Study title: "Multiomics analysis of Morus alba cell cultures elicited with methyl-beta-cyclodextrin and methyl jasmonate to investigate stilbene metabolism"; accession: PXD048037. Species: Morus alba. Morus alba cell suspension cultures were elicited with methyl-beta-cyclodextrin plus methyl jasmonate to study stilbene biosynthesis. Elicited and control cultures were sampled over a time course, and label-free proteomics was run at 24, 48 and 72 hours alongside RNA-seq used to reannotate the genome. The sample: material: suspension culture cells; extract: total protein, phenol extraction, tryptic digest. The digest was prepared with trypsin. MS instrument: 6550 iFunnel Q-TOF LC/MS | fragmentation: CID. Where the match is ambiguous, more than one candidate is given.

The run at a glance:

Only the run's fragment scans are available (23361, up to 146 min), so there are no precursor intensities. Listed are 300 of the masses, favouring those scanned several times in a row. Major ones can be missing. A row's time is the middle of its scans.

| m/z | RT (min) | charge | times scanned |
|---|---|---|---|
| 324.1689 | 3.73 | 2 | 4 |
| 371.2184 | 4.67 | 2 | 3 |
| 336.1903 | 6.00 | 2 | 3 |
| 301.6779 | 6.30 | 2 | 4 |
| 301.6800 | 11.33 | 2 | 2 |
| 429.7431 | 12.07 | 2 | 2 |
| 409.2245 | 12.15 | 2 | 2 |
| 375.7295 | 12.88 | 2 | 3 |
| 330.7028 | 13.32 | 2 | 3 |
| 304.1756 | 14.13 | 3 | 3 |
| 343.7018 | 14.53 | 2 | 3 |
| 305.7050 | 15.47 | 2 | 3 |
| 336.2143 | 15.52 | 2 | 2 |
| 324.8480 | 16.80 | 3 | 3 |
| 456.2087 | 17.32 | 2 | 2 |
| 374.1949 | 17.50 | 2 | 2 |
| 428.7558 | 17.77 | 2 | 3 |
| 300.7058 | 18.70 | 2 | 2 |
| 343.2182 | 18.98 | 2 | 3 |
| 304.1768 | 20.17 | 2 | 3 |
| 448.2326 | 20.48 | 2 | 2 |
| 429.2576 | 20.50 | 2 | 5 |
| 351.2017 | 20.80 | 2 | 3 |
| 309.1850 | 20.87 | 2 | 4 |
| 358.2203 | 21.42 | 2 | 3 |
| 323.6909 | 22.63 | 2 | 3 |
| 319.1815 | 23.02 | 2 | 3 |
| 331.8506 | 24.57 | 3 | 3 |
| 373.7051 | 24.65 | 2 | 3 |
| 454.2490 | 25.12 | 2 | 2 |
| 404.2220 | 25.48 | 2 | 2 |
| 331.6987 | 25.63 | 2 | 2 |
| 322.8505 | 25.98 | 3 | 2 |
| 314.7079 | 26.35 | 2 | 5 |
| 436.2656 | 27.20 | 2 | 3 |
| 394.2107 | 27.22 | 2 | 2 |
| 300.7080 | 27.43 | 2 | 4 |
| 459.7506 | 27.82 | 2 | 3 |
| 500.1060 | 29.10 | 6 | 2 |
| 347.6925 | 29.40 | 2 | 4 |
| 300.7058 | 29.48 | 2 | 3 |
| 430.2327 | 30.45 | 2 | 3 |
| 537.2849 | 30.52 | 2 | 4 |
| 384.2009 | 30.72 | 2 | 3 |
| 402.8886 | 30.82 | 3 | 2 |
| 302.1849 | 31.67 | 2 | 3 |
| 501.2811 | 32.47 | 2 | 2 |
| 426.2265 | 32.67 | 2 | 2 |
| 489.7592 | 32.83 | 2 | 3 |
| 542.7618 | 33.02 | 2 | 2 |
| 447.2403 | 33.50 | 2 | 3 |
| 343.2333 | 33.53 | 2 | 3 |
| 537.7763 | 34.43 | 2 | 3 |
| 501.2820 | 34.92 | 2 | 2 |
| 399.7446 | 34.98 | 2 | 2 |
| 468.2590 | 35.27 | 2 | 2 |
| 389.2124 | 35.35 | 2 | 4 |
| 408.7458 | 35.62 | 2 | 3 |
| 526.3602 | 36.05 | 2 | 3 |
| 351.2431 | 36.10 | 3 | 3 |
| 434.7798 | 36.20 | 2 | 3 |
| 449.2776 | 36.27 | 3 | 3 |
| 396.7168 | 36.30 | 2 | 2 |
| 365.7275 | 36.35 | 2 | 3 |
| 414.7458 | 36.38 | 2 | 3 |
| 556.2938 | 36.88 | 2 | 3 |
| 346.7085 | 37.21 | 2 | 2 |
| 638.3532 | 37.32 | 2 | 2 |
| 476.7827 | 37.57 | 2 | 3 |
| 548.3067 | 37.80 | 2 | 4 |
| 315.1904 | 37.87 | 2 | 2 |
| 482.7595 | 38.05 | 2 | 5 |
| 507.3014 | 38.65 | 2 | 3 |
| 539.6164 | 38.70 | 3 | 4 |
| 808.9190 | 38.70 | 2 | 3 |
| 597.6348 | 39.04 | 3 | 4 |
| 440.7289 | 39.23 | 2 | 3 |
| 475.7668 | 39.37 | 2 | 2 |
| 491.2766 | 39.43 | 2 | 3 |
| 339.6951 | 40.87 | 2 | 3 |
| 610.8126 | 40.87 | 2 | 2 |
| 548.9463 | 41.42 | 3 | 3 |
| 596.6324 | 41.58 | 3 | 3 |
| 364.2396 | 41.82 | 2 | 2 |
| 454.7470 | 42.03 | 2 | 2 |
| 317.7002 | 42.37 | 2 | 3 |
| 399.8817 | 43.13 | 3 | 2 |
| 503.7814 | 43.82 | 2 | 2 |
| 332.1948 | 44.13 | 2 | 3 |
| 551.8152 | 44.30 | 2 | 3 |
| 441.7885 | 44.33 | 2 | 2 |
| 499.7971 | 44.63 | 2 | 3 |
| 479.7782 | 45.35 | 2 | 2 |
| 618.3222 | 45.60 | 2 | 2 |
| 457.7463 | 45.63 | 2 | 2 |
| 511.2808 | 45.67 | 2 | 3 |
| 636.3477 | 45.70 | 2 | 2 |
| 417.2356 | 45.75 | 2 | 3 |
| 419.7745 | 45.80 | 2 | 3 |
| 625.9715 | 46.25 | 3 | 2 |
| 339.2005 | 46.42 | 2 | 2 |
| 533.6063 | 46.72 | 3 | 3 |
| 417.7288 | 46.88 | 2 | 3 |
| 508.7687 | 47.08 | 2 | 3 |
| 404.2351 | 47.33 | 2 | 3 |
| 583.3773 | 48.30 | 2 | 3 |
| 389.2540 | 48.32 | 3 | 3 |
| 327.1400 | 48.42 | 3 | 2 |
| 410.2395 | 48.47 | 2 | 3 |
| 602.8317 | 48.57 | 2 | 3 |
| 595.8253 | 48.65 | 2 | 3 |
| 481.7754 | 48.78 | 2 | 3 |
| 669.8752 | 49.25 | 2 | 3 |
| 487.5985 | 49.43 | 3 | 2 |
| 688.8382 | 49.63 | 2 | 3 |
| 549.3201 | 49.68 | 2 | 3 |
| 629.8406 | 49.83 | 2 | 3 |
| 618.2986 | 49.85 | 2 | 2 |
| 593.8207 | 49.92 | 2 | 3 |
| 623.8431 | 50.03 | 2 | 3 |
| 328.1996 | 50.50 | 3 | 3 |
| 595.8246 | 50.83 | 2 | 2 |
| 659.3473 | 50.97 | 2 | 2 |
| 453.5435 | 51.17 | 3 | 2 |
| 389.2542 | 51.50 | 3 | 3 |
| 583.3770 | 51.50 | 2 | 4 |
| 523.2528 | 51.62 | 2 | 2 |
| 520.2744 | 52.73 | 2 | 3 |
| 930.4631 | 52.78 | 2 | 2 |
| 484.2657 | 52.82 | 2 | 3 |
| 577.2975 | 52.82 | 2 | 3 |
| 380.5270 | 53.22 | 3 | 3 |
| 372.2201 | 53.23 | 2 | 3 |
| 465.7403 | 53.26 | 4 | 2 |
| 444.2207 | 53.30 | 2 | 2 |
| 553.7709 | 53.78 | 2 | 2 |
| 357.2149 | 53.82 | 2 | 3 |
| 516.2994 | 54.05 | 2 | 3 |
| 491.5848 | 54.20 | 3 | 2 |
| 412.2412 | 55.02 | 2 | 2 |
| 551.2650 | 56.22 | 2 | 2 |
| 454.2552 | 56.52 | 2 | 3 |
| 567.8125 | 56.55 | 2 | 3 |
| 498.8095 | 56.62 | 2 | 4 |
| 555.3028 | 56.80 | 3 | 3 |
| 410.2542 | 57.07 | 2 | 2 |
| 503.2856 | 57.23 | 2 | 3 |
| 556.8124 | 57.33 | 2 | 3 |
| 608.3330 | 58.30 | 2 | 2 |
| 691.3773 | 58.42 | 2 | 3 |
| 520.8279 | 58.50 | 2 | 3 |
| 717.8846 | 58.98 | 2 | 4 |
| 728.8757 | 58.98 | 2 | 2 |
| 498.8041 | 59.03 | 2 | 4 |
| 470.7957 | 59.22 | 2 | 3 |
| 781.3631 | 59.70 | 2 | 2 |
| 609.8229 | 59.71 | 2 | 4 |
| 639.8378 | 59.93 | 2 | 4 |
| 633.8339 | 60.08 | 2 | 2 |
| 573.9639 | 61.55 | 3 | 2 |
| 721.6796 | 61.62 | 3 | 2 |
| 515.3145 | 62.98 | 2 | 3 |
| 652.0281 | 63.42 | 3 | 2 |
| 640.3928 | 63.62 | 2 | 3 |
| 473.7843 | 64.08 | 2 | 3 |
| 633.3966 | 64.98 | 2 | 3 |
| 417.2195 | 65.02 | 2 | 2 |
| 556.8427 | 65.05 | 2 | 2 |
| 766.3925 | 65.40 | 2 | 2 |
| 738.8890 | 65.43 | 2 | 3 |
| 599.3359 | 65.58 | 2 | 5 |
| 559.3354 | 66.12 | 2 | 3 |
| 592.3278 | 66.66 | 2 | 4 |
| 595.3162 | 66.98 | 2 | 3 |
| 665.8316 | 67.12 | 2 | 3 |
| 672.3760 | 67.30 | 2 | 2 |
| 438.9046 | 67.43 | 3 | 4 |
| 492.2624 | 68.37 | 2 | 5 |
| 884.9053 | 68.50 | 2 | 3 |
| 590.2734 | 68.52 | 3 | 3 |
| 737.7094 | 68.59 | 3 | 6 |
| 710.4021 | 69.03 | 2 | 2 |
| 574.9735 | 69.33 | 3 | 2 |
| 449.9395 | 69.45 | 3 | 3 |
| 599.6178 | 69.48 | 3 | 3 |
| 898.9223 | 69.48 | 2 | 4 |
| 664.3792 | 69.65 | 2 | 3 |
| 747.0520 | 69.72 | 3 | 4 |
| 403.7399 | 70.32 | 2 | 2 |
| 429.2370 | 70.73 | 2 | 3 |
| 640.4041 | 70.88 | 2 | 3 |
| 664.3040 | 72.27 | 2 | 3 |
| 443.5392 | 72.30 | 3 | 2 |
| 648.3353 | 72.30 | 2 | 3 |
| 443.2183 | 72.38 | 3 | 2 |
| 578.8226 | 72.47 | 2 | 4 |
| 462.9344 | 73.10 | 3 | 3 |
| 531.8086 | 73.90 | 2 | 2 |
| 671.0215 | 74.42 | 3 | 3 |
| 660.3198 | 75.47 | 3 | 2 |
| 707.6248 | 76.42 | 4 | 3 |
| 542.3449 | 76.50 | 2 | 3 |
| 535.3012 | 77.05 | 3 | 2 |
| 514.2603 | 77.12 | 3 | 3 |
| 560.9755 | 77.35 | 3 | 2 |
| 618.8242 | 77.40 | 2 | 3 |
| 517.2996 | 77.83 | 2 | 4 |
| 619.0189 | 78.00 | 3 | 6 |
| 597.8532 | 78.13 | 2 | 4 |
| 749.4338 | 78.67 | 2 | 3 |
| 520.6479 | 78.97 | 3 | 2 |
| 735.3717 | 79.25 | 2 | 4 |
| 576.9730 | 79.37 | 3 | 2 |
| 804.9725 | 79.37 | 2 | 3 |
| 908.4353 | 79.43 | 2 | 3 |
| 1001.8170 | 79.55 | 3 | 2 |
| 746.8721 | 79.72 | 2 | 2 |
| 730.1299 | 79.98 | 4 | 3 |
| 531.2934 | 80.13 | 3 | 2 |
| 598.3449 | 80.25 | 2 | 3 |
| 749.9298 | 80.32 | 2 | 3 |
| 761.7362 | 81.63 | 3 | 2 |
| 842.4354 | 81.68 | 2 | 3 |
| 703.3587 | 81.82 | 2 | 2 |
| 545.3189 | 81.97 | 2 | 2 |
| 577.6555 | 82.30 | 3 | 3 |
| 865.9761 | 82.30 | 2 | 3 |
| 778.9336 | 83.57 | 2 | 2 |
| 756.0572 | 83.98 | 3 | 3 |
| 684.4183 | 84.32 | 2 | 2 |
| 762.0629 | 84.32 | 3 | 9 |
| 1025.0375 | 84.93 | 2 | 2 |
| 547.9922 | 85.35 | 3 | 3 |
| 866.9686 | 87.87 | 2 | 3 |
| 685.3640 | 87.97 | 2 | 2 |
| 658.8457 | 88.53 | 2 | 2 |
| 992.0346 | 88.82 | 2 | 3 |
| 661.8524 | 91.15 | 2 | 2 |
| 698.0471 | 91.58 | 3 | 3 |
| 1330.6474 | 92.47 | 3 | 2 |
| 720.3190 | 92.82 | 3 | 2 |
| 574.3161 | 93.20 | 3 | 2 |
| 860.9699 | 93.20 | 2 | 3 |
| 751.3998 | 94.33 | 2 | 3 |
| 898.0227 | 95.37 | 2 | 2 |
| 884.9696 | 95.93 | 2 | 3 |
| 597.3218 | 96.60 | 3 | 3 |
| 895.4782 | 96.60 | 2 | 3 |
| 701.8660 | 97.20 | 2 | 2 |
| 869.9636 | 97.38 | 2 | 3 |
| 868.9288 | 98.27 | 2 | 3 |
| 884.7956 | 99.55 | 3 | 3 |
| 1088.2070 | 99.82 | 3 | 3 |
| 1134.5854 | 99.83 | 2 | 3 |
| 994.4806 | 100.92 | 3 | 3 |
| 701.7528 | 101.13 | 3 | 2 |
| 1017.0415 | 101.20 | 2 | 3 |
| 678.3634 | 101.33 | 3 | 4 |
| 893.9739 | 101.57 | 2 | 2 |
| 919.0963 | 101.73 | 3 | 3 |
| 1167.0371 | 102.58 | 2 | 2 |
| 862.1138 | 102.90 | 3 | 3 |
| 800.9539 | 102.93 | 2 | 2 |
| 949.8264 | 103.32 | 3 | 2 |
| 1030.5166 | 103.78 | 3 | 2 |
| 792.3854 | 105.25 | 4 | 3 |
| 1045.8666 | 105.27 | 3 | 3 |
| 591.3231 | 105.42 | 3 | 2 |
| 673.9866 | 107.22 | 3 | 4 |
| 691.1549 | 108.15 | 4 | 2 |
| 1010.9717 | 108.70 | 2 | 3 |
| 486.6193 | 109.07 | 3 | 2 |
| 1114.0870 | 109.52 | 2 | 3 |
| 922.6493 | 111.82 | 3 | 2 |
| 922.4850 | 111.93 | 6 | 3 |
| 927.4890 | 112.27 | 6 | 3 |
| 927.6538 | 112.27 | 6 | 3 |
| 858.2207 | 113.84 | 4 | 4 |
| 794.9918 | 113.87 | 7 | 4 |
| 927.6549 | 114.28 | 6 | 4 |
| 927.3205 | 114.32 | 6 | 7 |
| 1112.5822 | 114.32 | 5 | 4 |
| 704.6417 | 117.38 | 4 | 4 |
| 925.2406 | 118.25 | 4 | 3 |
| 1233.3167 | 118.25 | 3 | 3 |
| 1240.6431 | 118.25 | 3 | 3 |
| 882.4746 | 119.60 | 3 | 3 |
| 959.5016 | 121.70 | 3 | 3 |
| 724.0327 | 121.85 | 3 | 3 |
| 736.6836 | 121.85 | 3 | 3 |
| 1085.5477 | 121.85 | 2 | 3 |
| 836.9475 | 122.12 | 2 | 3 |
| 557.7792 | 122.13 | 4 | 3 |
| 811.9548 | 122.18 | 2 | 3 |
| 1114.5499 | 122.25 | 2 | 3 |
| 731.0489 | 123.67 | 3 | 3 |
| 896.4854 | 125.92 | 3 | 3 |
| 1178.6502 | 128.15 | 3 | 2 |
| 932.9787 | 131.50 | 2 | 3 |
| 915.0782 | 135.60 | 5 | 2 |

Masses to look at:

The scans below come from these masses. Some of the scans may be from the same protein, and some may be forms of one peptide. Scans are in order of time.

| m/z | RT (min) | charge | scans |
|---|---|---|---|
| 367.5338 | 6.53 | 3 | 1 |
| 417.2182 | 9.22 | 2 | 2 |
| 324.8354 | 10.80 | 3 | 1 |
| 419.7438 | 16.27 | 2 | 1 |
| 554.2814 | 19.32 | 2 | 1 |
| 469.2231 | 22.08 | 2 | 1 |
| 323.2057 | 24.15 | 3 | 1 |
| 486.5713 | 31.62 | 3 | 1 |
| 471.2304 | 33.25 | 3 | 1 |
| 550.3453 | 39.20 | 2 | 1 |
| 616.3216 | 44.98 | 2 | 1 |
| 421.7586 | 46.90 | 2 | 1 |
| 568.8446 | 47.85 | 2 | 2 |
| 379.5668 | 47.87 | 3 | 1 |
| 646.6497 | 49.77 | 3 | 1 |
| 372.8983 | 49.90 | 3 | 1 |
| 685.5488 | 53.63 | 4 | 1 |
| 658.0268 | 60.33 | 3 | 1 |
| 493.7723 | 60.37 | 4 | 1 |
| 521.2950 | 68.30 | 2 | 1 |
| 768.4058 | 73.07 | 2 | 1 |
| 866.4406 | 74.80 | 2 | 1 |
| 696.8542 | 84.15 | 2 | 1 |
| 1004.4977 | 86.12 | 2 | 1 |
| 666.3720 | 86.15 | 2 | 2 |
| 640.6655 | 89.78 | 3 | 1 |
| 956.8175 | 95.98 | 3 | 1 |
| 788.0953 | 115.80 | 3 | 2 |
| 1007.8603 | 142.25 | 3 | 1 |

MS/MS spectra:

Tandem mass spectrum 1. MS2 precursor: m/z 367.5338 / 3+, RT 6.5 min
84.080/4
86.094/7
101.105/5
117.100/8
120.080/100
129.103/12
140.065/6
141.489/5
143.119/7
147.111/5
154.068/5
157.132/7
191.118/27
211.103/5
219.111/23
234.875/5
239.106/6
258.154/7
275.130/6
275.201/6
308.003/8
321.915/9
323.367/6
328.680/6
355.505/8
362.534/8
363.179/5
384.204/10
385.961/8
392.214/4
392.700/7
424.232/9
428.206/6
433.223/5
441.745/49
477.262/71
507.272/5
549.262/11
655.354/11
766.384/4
Peptide matches:
1. FAVQEHNKK (confident, 99%)
Source protein: Cysteine proteinase inhibitor (L484_024003, W9RNY7, Morus notabilis)
Matched peaks: 120.080 (immonium F), 477.262 (y8++), 441.745 (y7++), 191.118 (a2), 219.111 (b2), 129.103 (y1-H2O), 655.354 (y5), 147.111 (y1), 433.223 (y7-NH3++), 766.384 (y6-NH3), 392.214 (y6++), 84.080 (immonium K-NH3)

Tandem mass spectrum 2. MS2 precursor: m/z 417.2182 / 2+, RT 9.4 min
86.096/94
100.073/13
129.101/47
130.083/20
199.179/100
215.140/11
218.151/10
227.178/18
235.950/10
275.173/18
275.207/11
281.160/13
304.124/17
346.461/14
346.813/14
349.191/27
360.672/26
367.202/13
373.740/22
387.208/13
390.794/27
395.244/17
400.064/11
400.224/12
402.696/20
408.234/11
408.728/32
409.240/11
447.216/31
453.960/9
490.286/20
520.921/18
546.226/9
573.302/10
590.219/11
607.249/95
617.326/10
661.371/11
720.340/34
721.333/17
Peptide matches:
1. IIC(cam)GDGAK (probable, 85%)
Source protein: Acetyltransferase component of pyruvate dehydrogenase complex (L484_003223, W9QG40, Morus notabilis)
Matched peaks: 199.179 (a2), 607.249 (y6), 86.096 (immonium L/I), 129.101 (y1-H2O), 720.340 (y7), 447.216 (y5), 360.672 (y7++), 227.178 (b2), 275.173 (y3), 304.124 (y6++), 387.208 (b3), 590.219 (y6-NH3), 218.151 (y2)

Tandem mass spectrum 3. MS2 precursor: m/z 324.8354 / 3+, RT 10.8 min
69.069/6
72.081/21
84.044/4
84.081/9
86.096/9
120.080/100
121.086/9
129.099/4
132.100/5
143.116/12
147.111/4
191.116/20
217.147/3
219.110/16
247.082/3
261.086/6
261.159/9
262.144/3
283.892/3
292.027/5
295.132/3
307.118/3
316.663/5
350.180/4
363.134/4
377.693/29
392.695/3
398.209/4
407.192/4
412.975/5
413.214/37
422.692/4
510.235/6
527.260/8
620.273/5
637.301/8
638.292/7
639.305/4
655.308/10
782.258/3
Compared with scan 1, this peptide measures about 128.10 Da lighter. The peaks in common include that scan's b2 and y1. Shifted by that mass, divided by the ion's charge: that scan's y5 to 527.260 (y4 here), y7++ to 377.693 (y6++ here), y8++ to 413.214 (y7++ here).
Peptide matches:
1. FAVQEHNK (confident, 99%)
Source protein: Cysteine proteinase inhibitor (L484_024003, W9RNY7, Morus notabilis)
Matched peaks: 120.080 (immonium F), 413.214 (y7++), 377.693 (y6++), 72.081 (immonium V), 191.116 (a2), 219.110 (b2), 655.308 (y5), 261.159 (y2), 84.081 (immonium K-NH3), 637.301 (y5-H2O), 527.260 (y4), 638.292 (y5-NH3), 510.235 (y4-NH3), 147.111 (y1), 398.209 (y3), 84.044 (immonium E-H2O)

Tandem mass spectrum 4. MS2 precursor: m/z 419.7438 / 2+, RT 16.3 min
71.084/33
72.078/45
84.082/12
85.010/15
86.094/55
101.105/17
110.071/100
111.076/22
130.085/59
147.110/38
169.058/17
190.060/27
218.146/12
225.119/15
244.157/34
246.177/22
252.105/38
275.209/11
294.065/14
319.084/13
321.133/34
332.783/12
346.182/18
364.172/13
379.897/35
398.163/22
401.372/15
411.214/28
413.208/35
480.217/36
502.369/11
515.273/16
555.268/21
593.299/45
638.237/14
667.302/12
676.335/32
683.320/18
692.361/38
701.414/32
Peptide matches:
1. HNVELVK (probable, 95%)
Source protein: ATPase family AAA domain-containing protein 3 (L484_014591, W9RLP8, Morus notabilis)
Matched peaks: 110.071 (immonium H), 130.085 (y1-NH3), 86.094 (immonium L/I), 593.299 (b5), 72.078 (immonium V), 147.110 (y1), 692.361 (b6), 252.105 (b2), 480.217 (b4), 701.414 (y6), 246.177 (y2), 111.076 (immonium H iso1), 101.105 (immonium K)

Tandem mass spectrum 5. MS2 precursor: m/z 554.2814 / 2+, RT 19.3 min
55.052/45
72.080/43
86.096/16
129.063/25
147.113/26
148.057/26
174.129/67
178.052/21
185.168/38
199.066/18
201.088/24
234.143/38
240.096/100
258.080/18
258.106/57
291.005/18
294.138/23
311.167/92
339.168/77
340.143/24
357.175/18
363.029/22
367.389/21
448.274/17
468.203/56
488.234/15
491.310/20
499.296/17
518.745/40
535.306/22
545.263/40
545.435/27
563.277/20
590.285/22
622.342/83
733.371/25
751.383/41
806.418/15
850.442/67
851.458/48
Peptide matches:
1. EQVESSLTSK (confident, 99%)
Source protein: BolA-like protein 2 (L484_012189, W9RJ29, Morus notabilis)
Matched peaks: 240.096 (b2-H2O), 622.342 (y6), 339.168 (b3-H2O), 850.442 (y8), 258.106 (b2), 468.203 (b4-H2O), 72.080 (immonium V), 751.383 (y7), 545.263 (precursor-H2O++), 234.143 (y2), 147.113 (y1), 733.371 (y7-H2O), 340.143 (b3-NH3), 535.306 (y5), 357.175 (b3), 448.274 (y4), 86.096 (immonium L/I)

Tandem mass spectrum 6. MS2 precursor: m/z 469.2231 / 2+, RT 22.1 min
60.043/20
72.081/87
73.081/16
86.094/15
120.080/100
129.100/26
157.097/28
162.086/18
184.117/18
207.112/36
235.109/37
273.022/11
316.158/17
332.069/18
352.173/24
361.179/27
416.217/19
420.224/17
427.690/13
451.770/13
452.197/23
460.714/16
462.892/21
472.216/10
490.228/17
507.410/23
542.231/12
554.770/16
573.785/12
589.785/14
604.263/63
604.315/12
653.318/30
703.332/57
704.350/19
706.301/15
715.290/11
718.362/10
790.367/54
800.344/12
Peptide matches:
1. FSVNEEGR (confident, 99%)
Source protein: RRM domain-containing protein (L484_018090, W9R5T2, Morus notabilis)
Matched peaks: 120.080 (immonium F), 72.081 (immonium V), 604.263 (y5), 703.332 (y6), 790.367 (y7), 235.109 (b2), 207.112 (a2), 361.179 (y3), 352.173 (y6++), 60.043 (immonium S), 490.228 (y4), 460.714 (precursor-NH3++), 706.301 (b6), 472.216 (y4-H2O)

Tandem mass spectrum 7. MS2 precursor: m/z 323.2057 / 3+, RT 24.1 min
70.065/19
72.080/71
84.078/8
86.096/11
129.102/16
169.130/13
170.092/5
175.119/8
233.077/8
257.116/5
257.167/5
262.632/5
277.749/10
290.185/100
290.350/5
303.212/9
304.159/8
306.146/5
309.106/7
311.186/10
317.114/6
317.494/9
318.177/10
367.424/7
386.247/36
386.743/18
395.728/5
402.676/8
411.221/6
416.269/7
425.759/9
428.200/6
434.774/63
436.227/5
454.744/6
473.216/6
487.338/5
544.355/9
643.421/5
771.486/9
Peptide matches:
1. VPGAVGAIKR (confident, 99%)
Source protein: GBF-interacting protein 1 N-terminal domain-containing protein (L484_004857, W9QMQ8, Morus notabilis)
Matched peaks: 290.185 (y9+++), 72.080 (immonium V), 434.774 (y9++), 386.247 (y8++), 70.065 (immonium P), 169.130 (a2), 86.096 (immonium L/I), 303.212 (y2), 771.486 (y8), 544.355 (y5), 175.119 (y1), 487.338 (y4), 643.421 (y6)

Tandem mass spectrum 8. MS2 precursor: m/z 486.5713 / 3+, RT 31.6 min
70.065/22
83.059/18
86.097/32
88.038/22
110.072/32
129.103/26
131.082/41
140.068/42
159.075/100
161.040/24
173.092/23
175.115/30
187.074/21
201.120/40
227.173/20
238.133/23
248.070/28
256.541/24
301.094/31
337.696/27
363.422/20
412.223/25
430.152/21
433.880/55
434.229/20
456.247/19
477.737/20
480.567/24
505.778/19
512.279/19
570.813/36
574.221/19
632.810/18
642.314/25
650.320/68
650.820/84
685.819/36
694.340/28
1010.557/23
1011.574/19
Peptide matches:
1. ASC(cam)EVNATLHVEK (probable, 90%)
Source protein: GBF-interacting protein 1 N-terminal domain-containing protein (L484_004857, W9QMQ8, Morus notabilis)
Matched peaks: 159.075 (b2), 650.820 (y11++ iso1), 650.320 (y11++), 433.880 (y11+++), 131.082 (a2), 110.072 (immonium H), 86.097 (immonium L/I), 301.094 (b3-H2O), 480.567 (precursor-H2O+++), 1010.557 (y9), 456.247 (y8++), 505.778 (y9++), 512.279 (y4)

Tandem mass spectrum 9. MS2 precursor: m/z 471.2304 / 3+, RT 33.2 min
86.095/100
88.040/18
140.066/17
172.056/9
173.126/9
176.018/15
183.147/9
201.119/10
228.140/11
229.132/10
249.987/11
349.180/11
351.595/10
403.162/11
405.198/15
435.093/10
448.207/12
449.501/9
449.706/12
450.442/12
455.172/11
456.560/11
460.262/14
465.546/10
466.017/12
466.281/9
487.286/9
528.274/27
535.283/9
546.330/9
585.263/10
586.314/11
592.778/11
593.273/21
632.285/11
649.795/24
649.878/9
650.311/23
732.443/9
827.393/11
Peptide matches:
1. INEDIEIHDSAR (probable, 90%)
Source protein: Cell division cycle 5-like protein (L484_024515, W9RI03, Morus notabilis)
Matched peaks: 86.095 (immonium L/I), 649.795 (y11++), 405.198 (y7-H2O++), 448.207 (y4), 827.393 (y7), 455.172 (b4-NH3), 592.778 (y10++), 585.263 (y5), 229.132 (y2-NH3), 465.546 (precursor-NH3+++)

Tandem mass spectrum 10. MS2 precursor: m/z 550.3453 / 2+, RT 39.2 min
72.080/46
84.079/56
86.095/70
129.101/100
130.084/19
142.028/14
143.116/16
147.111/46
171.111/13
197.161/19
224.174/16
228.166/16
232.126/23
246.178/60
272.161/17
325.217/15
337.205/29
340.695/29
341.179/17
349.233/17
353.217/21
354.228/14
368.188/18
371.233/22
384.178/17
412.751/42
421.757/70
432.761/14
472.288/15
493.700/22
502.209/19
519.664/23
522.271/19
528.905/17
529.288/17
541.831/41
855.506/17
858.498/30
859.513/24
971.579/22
Peptide matches:
1. KVVDK(carb)AAVVK (possible, 40%)
2. KISNLNAIVK (unlikely, 30%)
Different peptides fit this precursor.
Source protein: Protein MEMO1 (L484_008520, W9RJB8, Morus notabilis), if the peptide is right
Matched peaks for the first candidate: 129.101 (y1-H2O), 246.178 (y2), 72.080 (immonium V), 147.111 (y1), 541.831 (precursor-NH3++), 971.579 (y9), 130.084 (y1-NH3), 855.506 (y8-NH3), 228.166 (b2)

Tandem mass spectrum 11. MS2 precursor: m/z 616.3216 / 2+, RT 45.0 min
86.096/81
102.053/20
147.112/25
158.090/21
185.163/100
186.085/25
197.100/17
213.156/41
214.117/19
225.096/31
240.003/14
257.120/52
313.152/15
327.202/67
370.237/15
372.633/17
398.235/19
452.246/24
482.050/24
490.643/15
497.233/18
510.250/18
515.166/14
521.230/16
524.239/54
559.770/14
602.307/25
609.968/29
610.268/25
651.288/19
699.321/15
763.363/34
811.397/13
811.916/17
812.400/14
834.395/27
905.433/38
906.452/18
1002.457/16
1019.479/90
Peptide matches:
1. LVNAALENEMK (confident, 99%)
Source protein: BolA-like protein 2 (L484_012189, W9RJ29, Morus notabilis)
Matched peaks: 185.163 (a2), 1019.479 (y9), 86.096 (immonium L/I), 327.202 (b3), 213.156 (b2), 905.433 (y8), 763.363 (y6), 834.395 (y7), 186.085 (NA internal), 147.112 (y1), 452.246 (b5-NH3), 158.090 (NA-CO internal), 102.053 (immonium E), 398.235 (b4), 214.117 (VN internal), 510.250 (y9++), 521.230 (y4), 1002.457 (y9-NH3), 559.770 (y10++)

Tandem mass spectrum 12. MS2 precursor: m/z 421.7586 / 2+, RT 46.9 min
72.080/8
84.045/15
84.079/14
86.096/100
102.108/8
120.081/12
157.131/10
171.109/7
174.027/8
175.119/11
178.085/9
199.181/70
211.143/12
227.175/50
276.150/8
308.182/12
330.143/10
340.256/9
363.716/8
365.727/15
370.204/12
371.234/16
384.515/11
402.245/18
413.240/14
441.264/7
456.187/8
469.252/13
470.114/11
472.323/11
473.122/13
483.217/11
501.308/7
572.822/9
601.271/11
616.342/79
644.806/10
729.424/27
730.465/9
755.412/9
Peptide matches:
1. IIDVNLR (confident, 98%)
Source protein: Sex determination protein tasselseed-2 (L484_020447, W9SZN1, Morus notabilis)
Matched peaks: 86.096 (immonium L/I), 616.342 (y5), 199.181 (a2), 227.175 (b2), 729.424 (y6), 402.245 (y3), 413.240 (precursor-NH3++), 175.119 (y1), 72.080 (immonium V), 441.264 (b4), 501.308 (y4)

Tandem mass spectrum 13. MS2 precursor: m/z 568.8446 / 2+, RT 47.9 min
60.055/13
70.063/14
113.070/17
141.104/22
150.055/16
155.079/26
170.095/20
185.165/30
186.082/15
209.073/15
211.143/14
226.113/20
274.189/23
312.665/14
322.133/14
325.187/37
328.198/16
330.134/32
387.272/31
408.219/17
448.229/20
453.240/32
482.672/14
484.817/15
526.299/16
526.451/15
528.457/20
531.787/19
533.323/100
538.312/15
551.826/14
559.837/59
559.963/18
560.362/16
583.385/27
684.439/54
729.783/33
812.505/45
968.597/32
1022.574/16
Peptide matches:
1. APGVQTPVIVR (confident, 99%)
Source protein: Catalase (A0A6G8IRL7, Morus alba)
Matched peaks: 533.323 (y10++), 559.837 (precursor-H2O++), 684.439 (y6), 812.505 (y7), 325.187 (b4), 453.240 (b5), 968.597 (y9), 387.272 (y3), 583.385 (y5), 155.079 (PG internal), 274.189 (y2), 141.104 (a2), 70.063 (immonium P)

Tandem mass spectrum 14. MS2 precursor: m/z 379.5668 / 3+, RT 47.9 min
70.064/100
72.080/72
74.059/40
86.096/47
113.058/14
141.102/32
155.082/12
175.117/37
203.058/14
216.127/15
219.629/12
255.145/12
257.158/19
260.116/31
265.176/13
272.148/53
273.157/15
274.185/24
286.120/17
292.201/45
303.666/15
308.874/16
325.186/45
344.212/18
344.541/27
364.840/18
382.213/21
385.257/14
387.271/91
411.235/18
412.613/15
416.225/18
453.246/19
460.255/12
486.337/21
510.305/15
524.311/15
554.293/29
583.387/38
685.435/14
Same neutral mass as scan 13, in a different charge state and at about the same time. Recurring here: scan 13's b4, b5, y2, y3 and y5.
Peptide matches:
1. APGVQTPVIVR (confident, 99%)
Source protein: Catalase (A0A6G8IRL7, Morus alba)
Matched peaks: 70.064 (immonium P), 387.271 (y3), 72.080 (immonium V), 86.096 (immonium L/I), 325.186 (b4), 292.201 (y5++), 74.059 (immonium T), 583.387 (y5), 175.117 (y1), 141.102 (a2), 554.293 (b6), 274.185 (y2), 486.337 (y4), 453.246 (b5), 257.158 (y2-NH3), 524.311 (y10-H2O++), 155.082 (PG internal)

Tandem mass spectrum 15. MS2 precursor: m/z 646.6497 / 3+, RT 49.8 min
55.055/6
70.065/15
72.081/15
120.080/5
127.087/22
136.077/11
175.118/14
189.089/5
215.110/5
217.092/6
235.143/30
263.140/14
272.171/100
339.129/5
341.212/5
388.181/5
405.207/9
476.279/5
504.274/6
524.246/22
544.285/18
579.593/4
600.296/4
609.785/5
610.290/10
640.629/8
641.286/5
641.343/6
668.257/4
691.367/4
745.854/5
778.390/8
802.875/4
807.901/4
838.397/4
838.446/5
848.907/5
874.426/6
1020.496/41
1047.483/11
Peptide matches:
1. VYAAVSEK(carb)PGDSFPNASR (likely, 80%)
Source protein: Elongation factor 1-beta 1 (L484_022530, W9R533, Morus notabilis), if the peptide is right
Matched peaks: 235.143 (a2), 524.246 (y10++), 544.285 (y5), 70.065 (immonium P), 72.081 (immonium V), 263.140 (b2), 175.118 (y1), 136.077 (immonium Y), 1047.483 (y10), 405.207 (b4), 778.390 (y7), 504.274 (b5), 874.426 (b8-NH3), 120.080 (immonium F), 388.181 (SEK(carb) internal), 609.785 (y11++), 215.110 (y4-H2O++), 838.397 (y16++), 802.875 (y15++)

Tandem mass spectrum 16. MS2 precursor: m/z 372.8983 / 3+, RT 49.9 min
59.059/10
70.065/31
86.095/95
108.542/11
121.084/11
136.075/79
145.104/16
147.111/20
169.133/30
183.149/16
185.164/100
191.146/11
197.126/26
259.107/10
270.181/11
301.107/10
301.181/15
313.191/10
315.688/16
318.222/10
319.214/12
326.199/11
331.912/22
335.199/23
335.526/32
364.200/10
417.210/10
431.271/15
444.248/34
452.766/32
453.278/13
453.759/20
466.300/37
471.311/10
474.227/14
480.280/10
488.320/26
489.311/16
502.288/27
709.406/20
Peptide matches: unknown

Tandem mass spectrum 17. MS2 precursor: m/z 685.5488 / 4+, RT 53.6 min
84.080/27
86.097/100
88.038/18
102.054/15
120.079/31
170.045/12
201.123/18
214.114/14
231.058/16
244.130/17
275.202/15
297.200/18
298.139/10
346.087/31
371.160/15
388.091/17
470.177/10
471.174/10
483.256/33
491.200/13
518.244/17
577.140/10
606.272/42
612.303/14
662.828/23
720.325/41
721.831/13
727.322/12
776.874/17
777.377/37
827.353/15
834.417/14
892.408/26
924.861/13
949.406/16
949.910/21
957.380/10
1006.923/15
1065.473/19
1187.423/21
Peptide matches:
1. KDAPAEDDDDDIDLFGDETEEEKK (probable, 90%)
Source protein: Elongation factor 1-beta 1 (L484_022530, W9R533, Morus notabilis)
Matched peaks: 86.097 (immonium L/I), 606.272 (y10++), 720.325 (y12++), 483.256 (b5), 346.087 (DDD internal), 120.079 (immonium F), 84.080 (immonium K-NH3), 662.828 (y11++), 949.910 (y16++ iso1), 1187.423 (b11), 88.038 (immonium D), 776.874 (y13++), 244.130 (b2), 518.244 (y13+++), 949.406 (y16++), 231.058 (DD internal), 102.054 (immonium E), 1006.923 (y17++), 612.303 (b6), 727.322 (b7), 298.139 (b3-NH3), 957.380 (b9)

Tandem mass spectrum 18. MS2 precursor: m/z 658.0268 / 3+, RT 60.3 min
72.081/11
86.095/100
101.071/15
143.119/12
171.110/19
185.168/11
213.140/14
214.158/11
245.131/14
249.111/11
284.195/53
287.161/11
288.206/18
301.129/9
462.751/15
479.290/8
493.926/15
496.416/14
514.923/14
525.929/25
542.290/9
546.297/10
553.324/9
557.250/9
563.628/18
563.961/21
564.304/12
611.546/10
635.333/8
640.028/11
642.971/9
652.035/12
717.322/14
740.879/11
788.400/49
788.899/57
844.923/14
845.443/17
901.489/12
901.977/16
Peptide matches:
1. GLLLPHTTTDQELQHLR (probable, 90%)
Source protein: Eukaryotic translation initiation factor 6 (EIF6, W9RQ79, Morus notabilis)
Matched peaks: 86.095 (immonium L/I), 788.899 (y13++ iso1), 284.195 (b3), 788.400 (y13++), 563.961 (y14+++ iso1), 171.110 (b2), 288.206 (y2), 563.628 (y14+++), 101.071 (immonium Q), 844.923 (y14++), 143.119 (a2), 901.489 (y15++), 553.324 (y4)

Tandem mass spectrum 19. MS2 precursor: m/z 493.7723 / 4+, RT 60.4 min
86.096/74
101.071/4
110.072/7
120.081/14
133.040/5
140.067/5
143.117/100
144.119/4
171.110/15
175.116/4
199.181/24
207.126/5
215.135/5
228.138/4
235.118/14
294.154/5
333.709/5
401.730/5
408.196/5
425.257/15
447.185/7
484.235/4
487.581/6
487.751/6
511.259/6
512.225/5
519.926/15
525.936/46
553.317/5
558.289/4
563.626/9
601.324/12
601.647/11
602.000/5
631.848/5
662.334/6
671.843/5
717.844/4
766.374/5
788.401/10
The same neutral mass as scan 18, at another charge and at about the same time. Recurring here: that scan's b2, y4, y13++ and y14+++.
Peptide matches:
1. GLLLPHTTTDQELQHLR (probable, 90%)
Source protein: Eukaryotic translation initiation factor 6 (EIF6, W9RQ79, Morus notabilis)
Matched peaks: 143.117 (a2), 86.096 (immonium L/I), 525.936 (y13+++), 171.110 (b2), 425.257 (y3), 235.118 (PH internal), 601.324 (y15+++), 788.401 (y13++), 563.626 (y14+++), 110.072 (immonium H), 511.259 (y8-NH3++), 662.334 (y11-H2O++), 553.317 (y4), 333.709 (y5++), 175.116 (y1), 144.119 (a2 iso1), 101.071 (immonium Q)

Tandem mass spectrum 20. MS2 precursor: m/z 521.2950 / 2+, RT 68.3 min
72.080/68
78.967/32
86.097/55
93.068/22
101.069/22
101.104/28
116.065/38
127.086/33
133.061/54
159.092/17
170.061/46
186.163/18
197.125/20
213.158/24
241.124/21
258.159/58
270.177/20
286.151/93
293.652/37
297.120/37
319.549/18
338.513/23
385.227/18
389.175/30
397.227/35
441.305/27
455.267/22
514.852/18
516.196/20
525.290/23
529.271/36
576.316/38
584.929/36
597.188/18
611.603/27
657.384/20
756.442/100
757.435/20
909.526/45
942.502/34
Peptide matches:
1. VWVKPWLN (probable, 95%)
Source protein: Cysteine proteinase inhibitor (L484_024003, W9RNY7, Morus notabilis)
Matched peaks: 756.442 (y6), 286.151 (b2), 72.080 (immonium V), 258.159 (a2), 86.097 (immonium L/I), 133.061 (y1), 909.526 (b7), 529.271 (y4), 942.502 (y7), 455.267 (b7++), 657.384 (y5), 385.227 (b3), 159.092 (immonium W)

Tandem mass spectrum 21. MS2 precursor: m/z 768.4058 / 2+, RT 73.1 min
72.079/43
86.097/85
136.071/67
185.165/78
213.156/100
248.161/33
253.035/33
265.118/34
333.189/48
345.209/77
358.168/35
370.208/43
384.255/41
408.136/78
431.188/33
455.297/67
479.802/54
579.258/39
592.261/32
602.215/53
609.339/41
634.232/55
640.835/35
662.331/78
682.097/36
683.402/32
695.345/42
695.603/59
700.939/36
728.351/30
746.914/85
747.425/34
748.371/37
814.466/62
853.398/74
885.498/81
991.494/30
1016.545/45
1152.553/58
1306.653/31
Peptide matches:
1. IVK(carb)ADIEDYLASR (probable, 90%)
Source protein: Acetyltransferase component of pyruvate dehydrogenase complex (L484_003223, W9QG40, Morus notabilis)
Matched peaks: 213.156 (b2), 86.097 (immonium L/I), 662.331 (y11++), 185.165 (a2), 853.398 (y7), 455.297 (b4), 1152.553 (y10), 333.189 (y3), 72.079 (immonium V), 384.255 (b3), 609.339 (y5), 683.402 (b6), 1306.653 (y11-NH3)

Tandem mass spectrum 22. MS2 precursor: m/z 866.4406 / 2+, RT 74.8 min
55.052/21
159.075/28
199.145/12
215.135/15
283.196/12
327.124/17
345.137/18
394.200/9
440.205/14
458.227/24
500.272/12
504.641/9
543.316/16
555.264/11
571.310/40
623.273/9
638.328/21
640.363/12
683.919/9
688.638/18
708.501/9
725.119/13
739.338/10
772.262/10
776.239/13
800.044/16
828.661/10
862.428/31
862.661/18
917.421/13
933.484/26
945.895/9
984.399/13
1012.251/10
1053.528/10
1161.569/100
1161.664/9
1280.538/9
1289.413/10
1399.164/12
Peptide matches:
1. ITGADIPMPYAANLER (probable, 90%)
Source protein: Pyruvate dehydrogenase E1 component subunit beta (L484_017497, W9QLJ3, Morus notabilis)
Matched peaks: 1161.569 (y10), 571.310 (b6), 933.484 (y8), 458.227 (b5), 543.316 (a6), 215.135 (b2)

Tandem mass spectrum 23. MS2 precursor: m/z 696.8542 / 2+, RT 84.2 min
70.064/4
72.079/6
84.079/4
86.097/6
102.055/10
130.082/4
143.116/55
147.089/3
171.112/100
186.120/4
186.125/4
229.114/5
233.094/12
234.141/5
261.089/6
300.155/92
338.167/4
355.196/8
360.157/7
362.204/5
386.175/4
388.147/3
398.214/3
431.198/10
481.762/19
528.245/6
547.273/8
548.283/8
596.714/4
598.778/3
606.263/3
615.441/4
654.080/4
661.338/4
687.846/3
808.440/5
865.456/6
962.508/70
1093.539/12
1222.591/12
Peptide matches:
1. AVEMPGLFWGASK (confident, 99%)
Source protein: Elongation factor 1-beta 1 (L484_022530, W9R533, Morus notabilis)
Matched peaks: 171.112 (b2), 300.155 (b3), 962.508 (y9), 143.116 (a2), 481.762 (y9++), 1222.591 (y11), 233.094 (EM-CO internal), 1093.539 (y10), 431.198 (b4), 102.055 (immonium E), 548.283 (y5), 547.273 (y10++), 360.157 (VEM internal), 72.079 (immonium V), 528.245 (b5), 261.089 (EM internal), 865.456 (y8), 86.097 (immonium L/I), 362.204 (y4), 234.141 (y2), 808.440 (y7), 70.064 (immonium P), 84.079 (immonium K-NH3), 661.338 (y12++), 687.846 (precursor-H2O++)

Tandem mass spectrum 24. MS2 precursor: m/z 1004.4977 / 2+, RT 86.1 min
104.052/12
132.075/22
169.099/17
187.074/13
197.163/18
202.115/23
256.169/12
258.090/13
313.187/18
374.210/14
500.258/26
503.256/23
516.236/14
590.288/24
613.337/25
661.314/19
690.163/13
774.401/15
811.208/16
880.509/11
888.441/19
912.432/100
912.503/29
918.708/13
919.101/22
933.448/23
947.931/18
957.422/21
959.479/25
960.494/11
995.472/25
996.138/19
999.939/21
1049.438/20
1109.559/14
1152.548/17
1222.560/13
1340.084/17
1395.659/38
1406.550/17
Peptide matches:
1. IAPSMLSSDFANLASEAQR (confident, 99%)
Source protein: Ribulose-phosphate 3-epimerase (L484_017617, W9SGF0, Morus notabilis)
Matched peaks: 912.432 (y17++), 1395.659 (y13), 500.258 (b5), 995.472 (precursor-H2O++), 613.337 (b6), 959.479 (y9), 590.288 (y5), 503.256 (y4), 888.441 (y8), 661.314 (y6), 774.401 (y7), 374.210 (y3), 104.052 (immonium M)

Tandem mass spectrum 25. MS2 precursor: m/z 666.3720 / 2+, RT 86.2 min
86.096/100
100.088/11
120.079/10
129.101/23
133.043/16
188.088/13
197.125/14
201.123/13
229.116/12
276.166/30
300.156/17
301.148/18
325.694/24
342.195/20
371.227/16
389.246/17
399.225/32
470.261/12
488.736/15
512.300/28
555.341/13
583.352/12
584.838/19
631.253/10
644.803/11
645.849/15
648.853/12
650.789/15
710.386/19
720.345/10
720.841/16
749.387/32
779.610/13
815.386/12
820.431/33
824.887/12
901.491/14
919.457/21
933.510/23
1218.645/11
Peptide matches:
1. LGLDIASC(cam)ILTR (confident, 99%)
Source protein: NADH-cytochrome b5 reductase (L484_005844, W9QFK6, Morus notabilis)
Matched peaks: 86.096 (immonium L/I), 820.431 (y7), 399.225 (b4), 749.387 (y6), 276.166 (y2), 512.300 (b5), 933.510 (y8), 300.156 (DIA internal), 389.246 (y3), 371.227 (a4), 133.043 (immonium C(cam)), 201.123 (LD-CO internal), 229.116 (LD internal), 583.352 (b6), 1218.645 (y11)

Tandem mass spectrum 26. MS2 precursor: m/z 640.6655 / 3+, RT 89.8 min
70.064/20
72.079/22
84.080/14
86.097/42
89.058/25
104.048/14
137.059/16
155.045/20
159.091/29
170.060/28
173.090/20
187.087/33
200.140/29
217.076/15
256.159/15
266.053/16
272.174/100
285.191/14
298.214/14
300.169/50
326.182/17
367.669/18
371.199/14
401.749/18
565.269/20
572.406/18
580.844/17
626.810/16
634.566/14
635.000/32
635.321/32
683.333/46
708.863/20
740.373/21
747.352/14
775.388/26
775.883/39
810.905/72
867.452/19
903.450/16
Peptide matches:
1. WLAAINTTFSHIEGGFR (probable, 90%)
Source protein: ATPase family AAA domain-containing protein 3 (L484_014591, W9RLP8, Morus notabilis)
Matched peaks: 272.174 (a2), 810.905 (y15++), 300.169 (b2), 683.333 (y12++), 86.097 (immonium L/I), 775.883 (y14++ iso1), 159.091 (immonium W), 775.388 (y14++), 565.269 (y5), 867.452 (y16++)

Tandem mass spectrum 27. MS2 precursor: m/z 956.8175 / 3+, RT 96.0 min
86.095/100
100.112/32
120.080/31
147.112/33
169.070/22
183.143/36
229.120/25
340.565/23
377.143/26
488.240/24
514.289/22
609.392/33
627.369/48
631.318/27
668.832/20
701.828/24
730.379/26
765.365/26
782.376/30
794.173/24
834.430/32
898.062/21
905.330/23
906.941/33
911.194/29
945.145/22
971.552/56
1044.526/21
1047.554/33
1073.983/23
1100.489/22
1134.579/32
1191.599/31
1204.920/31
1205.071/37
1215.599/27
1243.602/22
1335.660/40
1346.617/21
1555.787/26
Peptide matches:
1. LVTEAIC(cam)SGIFNDLGSGSNVDVC(cam)VITK (probable, 90%)
Source protein: Proteasome subunit beta (L484_017699, W9SWZ3, Morus notabilis)
Matched peaks: 86.095 (immonium L/I), 627.369 (b6), 1335.660 (y13), 1205.071 (y23-NH3++), 147.112 (y1), 1047.554 (y9), 834.430 (y7), 1134.579 (y10), 1191.599 (b11), 120.080 (immonium F), 782.376 (y15++), 631.318 (y12-NH3++), 377.143 (FND internal), 514.289 (b5), 1044.526 (b10)

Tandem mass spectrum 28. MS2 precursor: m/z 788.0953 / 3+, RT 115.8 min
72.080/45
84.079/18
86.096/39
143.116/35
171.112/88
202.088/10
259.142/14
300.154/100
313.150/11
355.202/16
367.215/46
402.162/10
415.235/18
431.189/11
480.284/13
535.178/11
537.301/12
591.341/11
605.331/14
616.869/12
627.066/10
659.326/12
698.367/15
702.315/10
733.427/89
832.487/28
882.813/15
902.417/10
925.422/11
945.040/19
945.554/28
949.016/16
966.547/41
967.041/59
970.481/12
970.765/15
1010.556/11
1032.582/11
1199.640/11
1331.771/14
Peptide matches:
1. AVEMPGLFWGASK(carb)LVPVGYGIK (unlikely, 30%)
Source protein: Elongation factor 1-beta 1 (L484_022530, W9R533, Morus notabilis), if the peptide is right
Matched peaks: 300.154 (b3), 733.427 (y7), 171.112 (b2), 967.041 (y18++ iso1), 367.215 (y7++), 72.080 (immonium V), 966.547 (y18++), 86.096 (immonium L/I), 143.116 (a2), 832.487 (y8), 415.235 (PGLF internal), 698.367 (b7), 1331.771 (y13), 259.142 (SK(carb) internal), 480.284 (y4), 537.301 (y5), 431.189 (b4)

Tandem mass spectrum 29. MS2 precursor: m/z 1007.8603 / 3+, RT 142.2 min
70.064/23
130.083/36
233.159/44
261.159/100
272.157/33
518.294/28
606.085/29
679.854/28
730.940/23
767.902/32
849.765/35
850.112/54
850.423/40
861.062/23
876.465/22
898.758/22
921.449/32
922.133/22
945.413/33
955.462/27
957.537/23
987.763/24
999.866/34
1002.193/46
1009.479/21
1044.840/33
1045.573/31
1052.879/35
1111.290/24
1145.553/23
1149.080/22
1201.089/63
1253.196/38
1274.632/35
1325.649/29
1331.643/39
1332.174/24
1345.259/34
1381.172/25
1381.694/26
Peptide matches:
1. LFAVAEETASVNTSSEAARRLYVGNIPR (unlikely, 35%)
Matched peaks: 261.159 (b2), 1002.193 (precursor-NH3+++), 1045.573 (y19++), 70.064 (immonium P)

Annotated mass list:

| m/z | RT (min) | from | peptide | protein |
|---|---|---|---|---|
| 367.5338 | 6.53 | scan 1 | FAVQEHNKK | Cysteine proteinase inhibitor (W9RNY7) |
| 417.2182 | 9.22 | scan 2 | IIC(cam)GDGAK | Acetyltransferase component of pyruvate dehydrogenase complex (W9QG40) |
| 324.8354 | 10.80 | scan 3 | FAVQEHNK | Cysteine proteinase inhibitor (W9RNY7) |
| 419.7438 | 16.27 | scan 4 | HNVELVK | ATPase family AAA domain-containing protein 3 (W9RLP8) |
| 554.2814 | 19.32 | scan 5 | EQVESSLTSK | BolA-like protein 2 (W9RJ29) |
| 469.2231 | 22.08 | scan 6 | FSVNEEGR | RRM domain-containing protein (W9R5T2) |
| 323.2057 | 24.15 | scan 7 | VPGAVGAIKR | GBF-interacting protein 1 N-terminal domain-containing protein (W9QMQ8) |
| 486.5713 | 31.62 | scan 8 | ASC(cam)EVNATLHVEK | GBF-interacting protein 1 N-terminal domain-containing protein (W9QMQ8) |
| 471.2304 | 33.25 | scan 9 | INEDIEIHDSAR | Cell division cycle 5-like protein (W9RI03) |
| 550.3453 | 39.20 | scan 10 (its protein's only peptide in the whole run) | KVVDK(carb)AAVVK (only a guess) | Protein MEMO1 (W9RJB8), if the peptide is right (rests on one peptide) |
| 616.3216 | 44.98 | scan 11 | LVNAALENEMK | BolA-like protein 2 (W9RJ29) |
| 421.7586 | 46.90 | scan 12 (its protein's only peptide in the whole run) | IIDVNLR | Sex determination protein tasselseed-2 (W9SZN1) (rests on one peptide) |
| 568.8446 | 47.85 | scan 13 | APGVQTPVIVR | Catalase (A0A6G8IRL7) |
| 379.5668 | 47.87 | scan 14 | APGVQTPVIVR | Catalase (A0A6G8IRL7) |
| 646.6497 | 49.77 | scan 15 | VYAAVSEK(carb)PGDSFPNASR (uncertain) | Elongation factor 1-beta 1 (W9R533), if the peptide is right |
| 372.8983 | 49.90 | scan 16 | unknown | - |
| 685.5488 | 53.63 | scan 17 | KDAPAEDDDDDIDLFGDETEEEKK | Elongation factor 1-beta 1 (W9R533) |
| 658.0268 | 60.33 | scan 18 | GLLLPHTTTDQELQHLR | EIF6 |
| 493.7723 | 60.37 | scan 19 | GLLLPHTTTDQELQHLR | EIF6 |
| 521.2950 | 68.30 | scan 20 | VWVKPWLN | Cysteine proteinase inhibitor (W9RNY7) |
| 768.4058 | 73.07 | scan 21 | IVK(carb)ADIEDYLASR | Acetyltransferase component of pyruvate dehydrogenase complex (W9QG40) |
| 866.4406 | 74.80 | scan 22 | ITGADIPMPYAANLER | Pyruvate dehydrogenase E1 component subunit beta (W9QLJ3) |
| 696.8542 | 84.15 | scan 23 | AVEMPGLFWGASK | Elongation factor 1-beta 1 (W9R533) |
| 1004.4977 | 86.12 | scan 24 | IAPSMLSSDFANLASEAQR | Ribulose-phosphate 3-epimerase (W9SGF0) |
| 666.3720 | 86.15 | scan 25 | LGLDIASC(cam)ILTR | NADH-cytochrome b5 reductase (W9QFK6) |
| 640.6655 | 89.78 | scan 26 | WLAAINTTFSHIEGGFR | ATPase family AAA domain-containing protein 3 (W9RLP8) |
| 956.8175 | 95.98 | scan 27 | LVTEAIC(cam)SGIFNDLGSGSNVDVC(cam)VITK | Proteasome subunit beta (W9SWZ3) |
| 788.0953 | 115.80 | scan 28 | AVEMPGLFWGASK(carb)LVPVGYGIK (only a guess) | Elongation factor 1-beta 1 (W9R533), if the peptide is right |
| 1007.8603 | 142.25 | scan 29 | LFAVAEETASVNTSSEAARRLYVGNIPR (only a guess) | - |

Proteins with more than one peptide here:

- Scans 1, 3 and 20: 3 peptides of Cysteine proteinase inhibitor (L484_024003, W9RNY7, Morus notabilis). These scans cover residues 60-68 and 110-117 of its 239 residues.
- Scans 2 and 21: 2 peptides of Acetyltransferase component of pyruvate dehydrogenase complex (L484_003223, W9QG40, Morus notabilis). These scans cover residues 143-150 and 253-265 of its 516 residues.
- Scans 4 and 26: 2 peptides of ATPase family AAA domain-containing protein 3 (L484_014591, W9RLP8, Morus notabilis). These scans cover residues 175-181 and 257-273 of its 634 residues.
- Scans 5 and 11: 2 peptides of BolA-like protein 2 (L484_012189, W9RJ29, Morus notabilis). These scans cover residues 6-15 and 54-64 of its 93 residues.
- Scans 7 and 8: 2 peptides of GBF-interacting protein 1 N-terminal domain-containing protein (L484_004857, W9QMQ8, Morus notabilis). These scans cover residues 251-260 and 266-278 of its 651 residues.
- Scans 17 and 23: 2 peptides of Elongation factor 1-beta 1 (L484_022530, W9R533, Morus notabilis). These scans cover residues 90-113 and 158-170 of its 222 residues. Scans 15 and 28 may belong here too.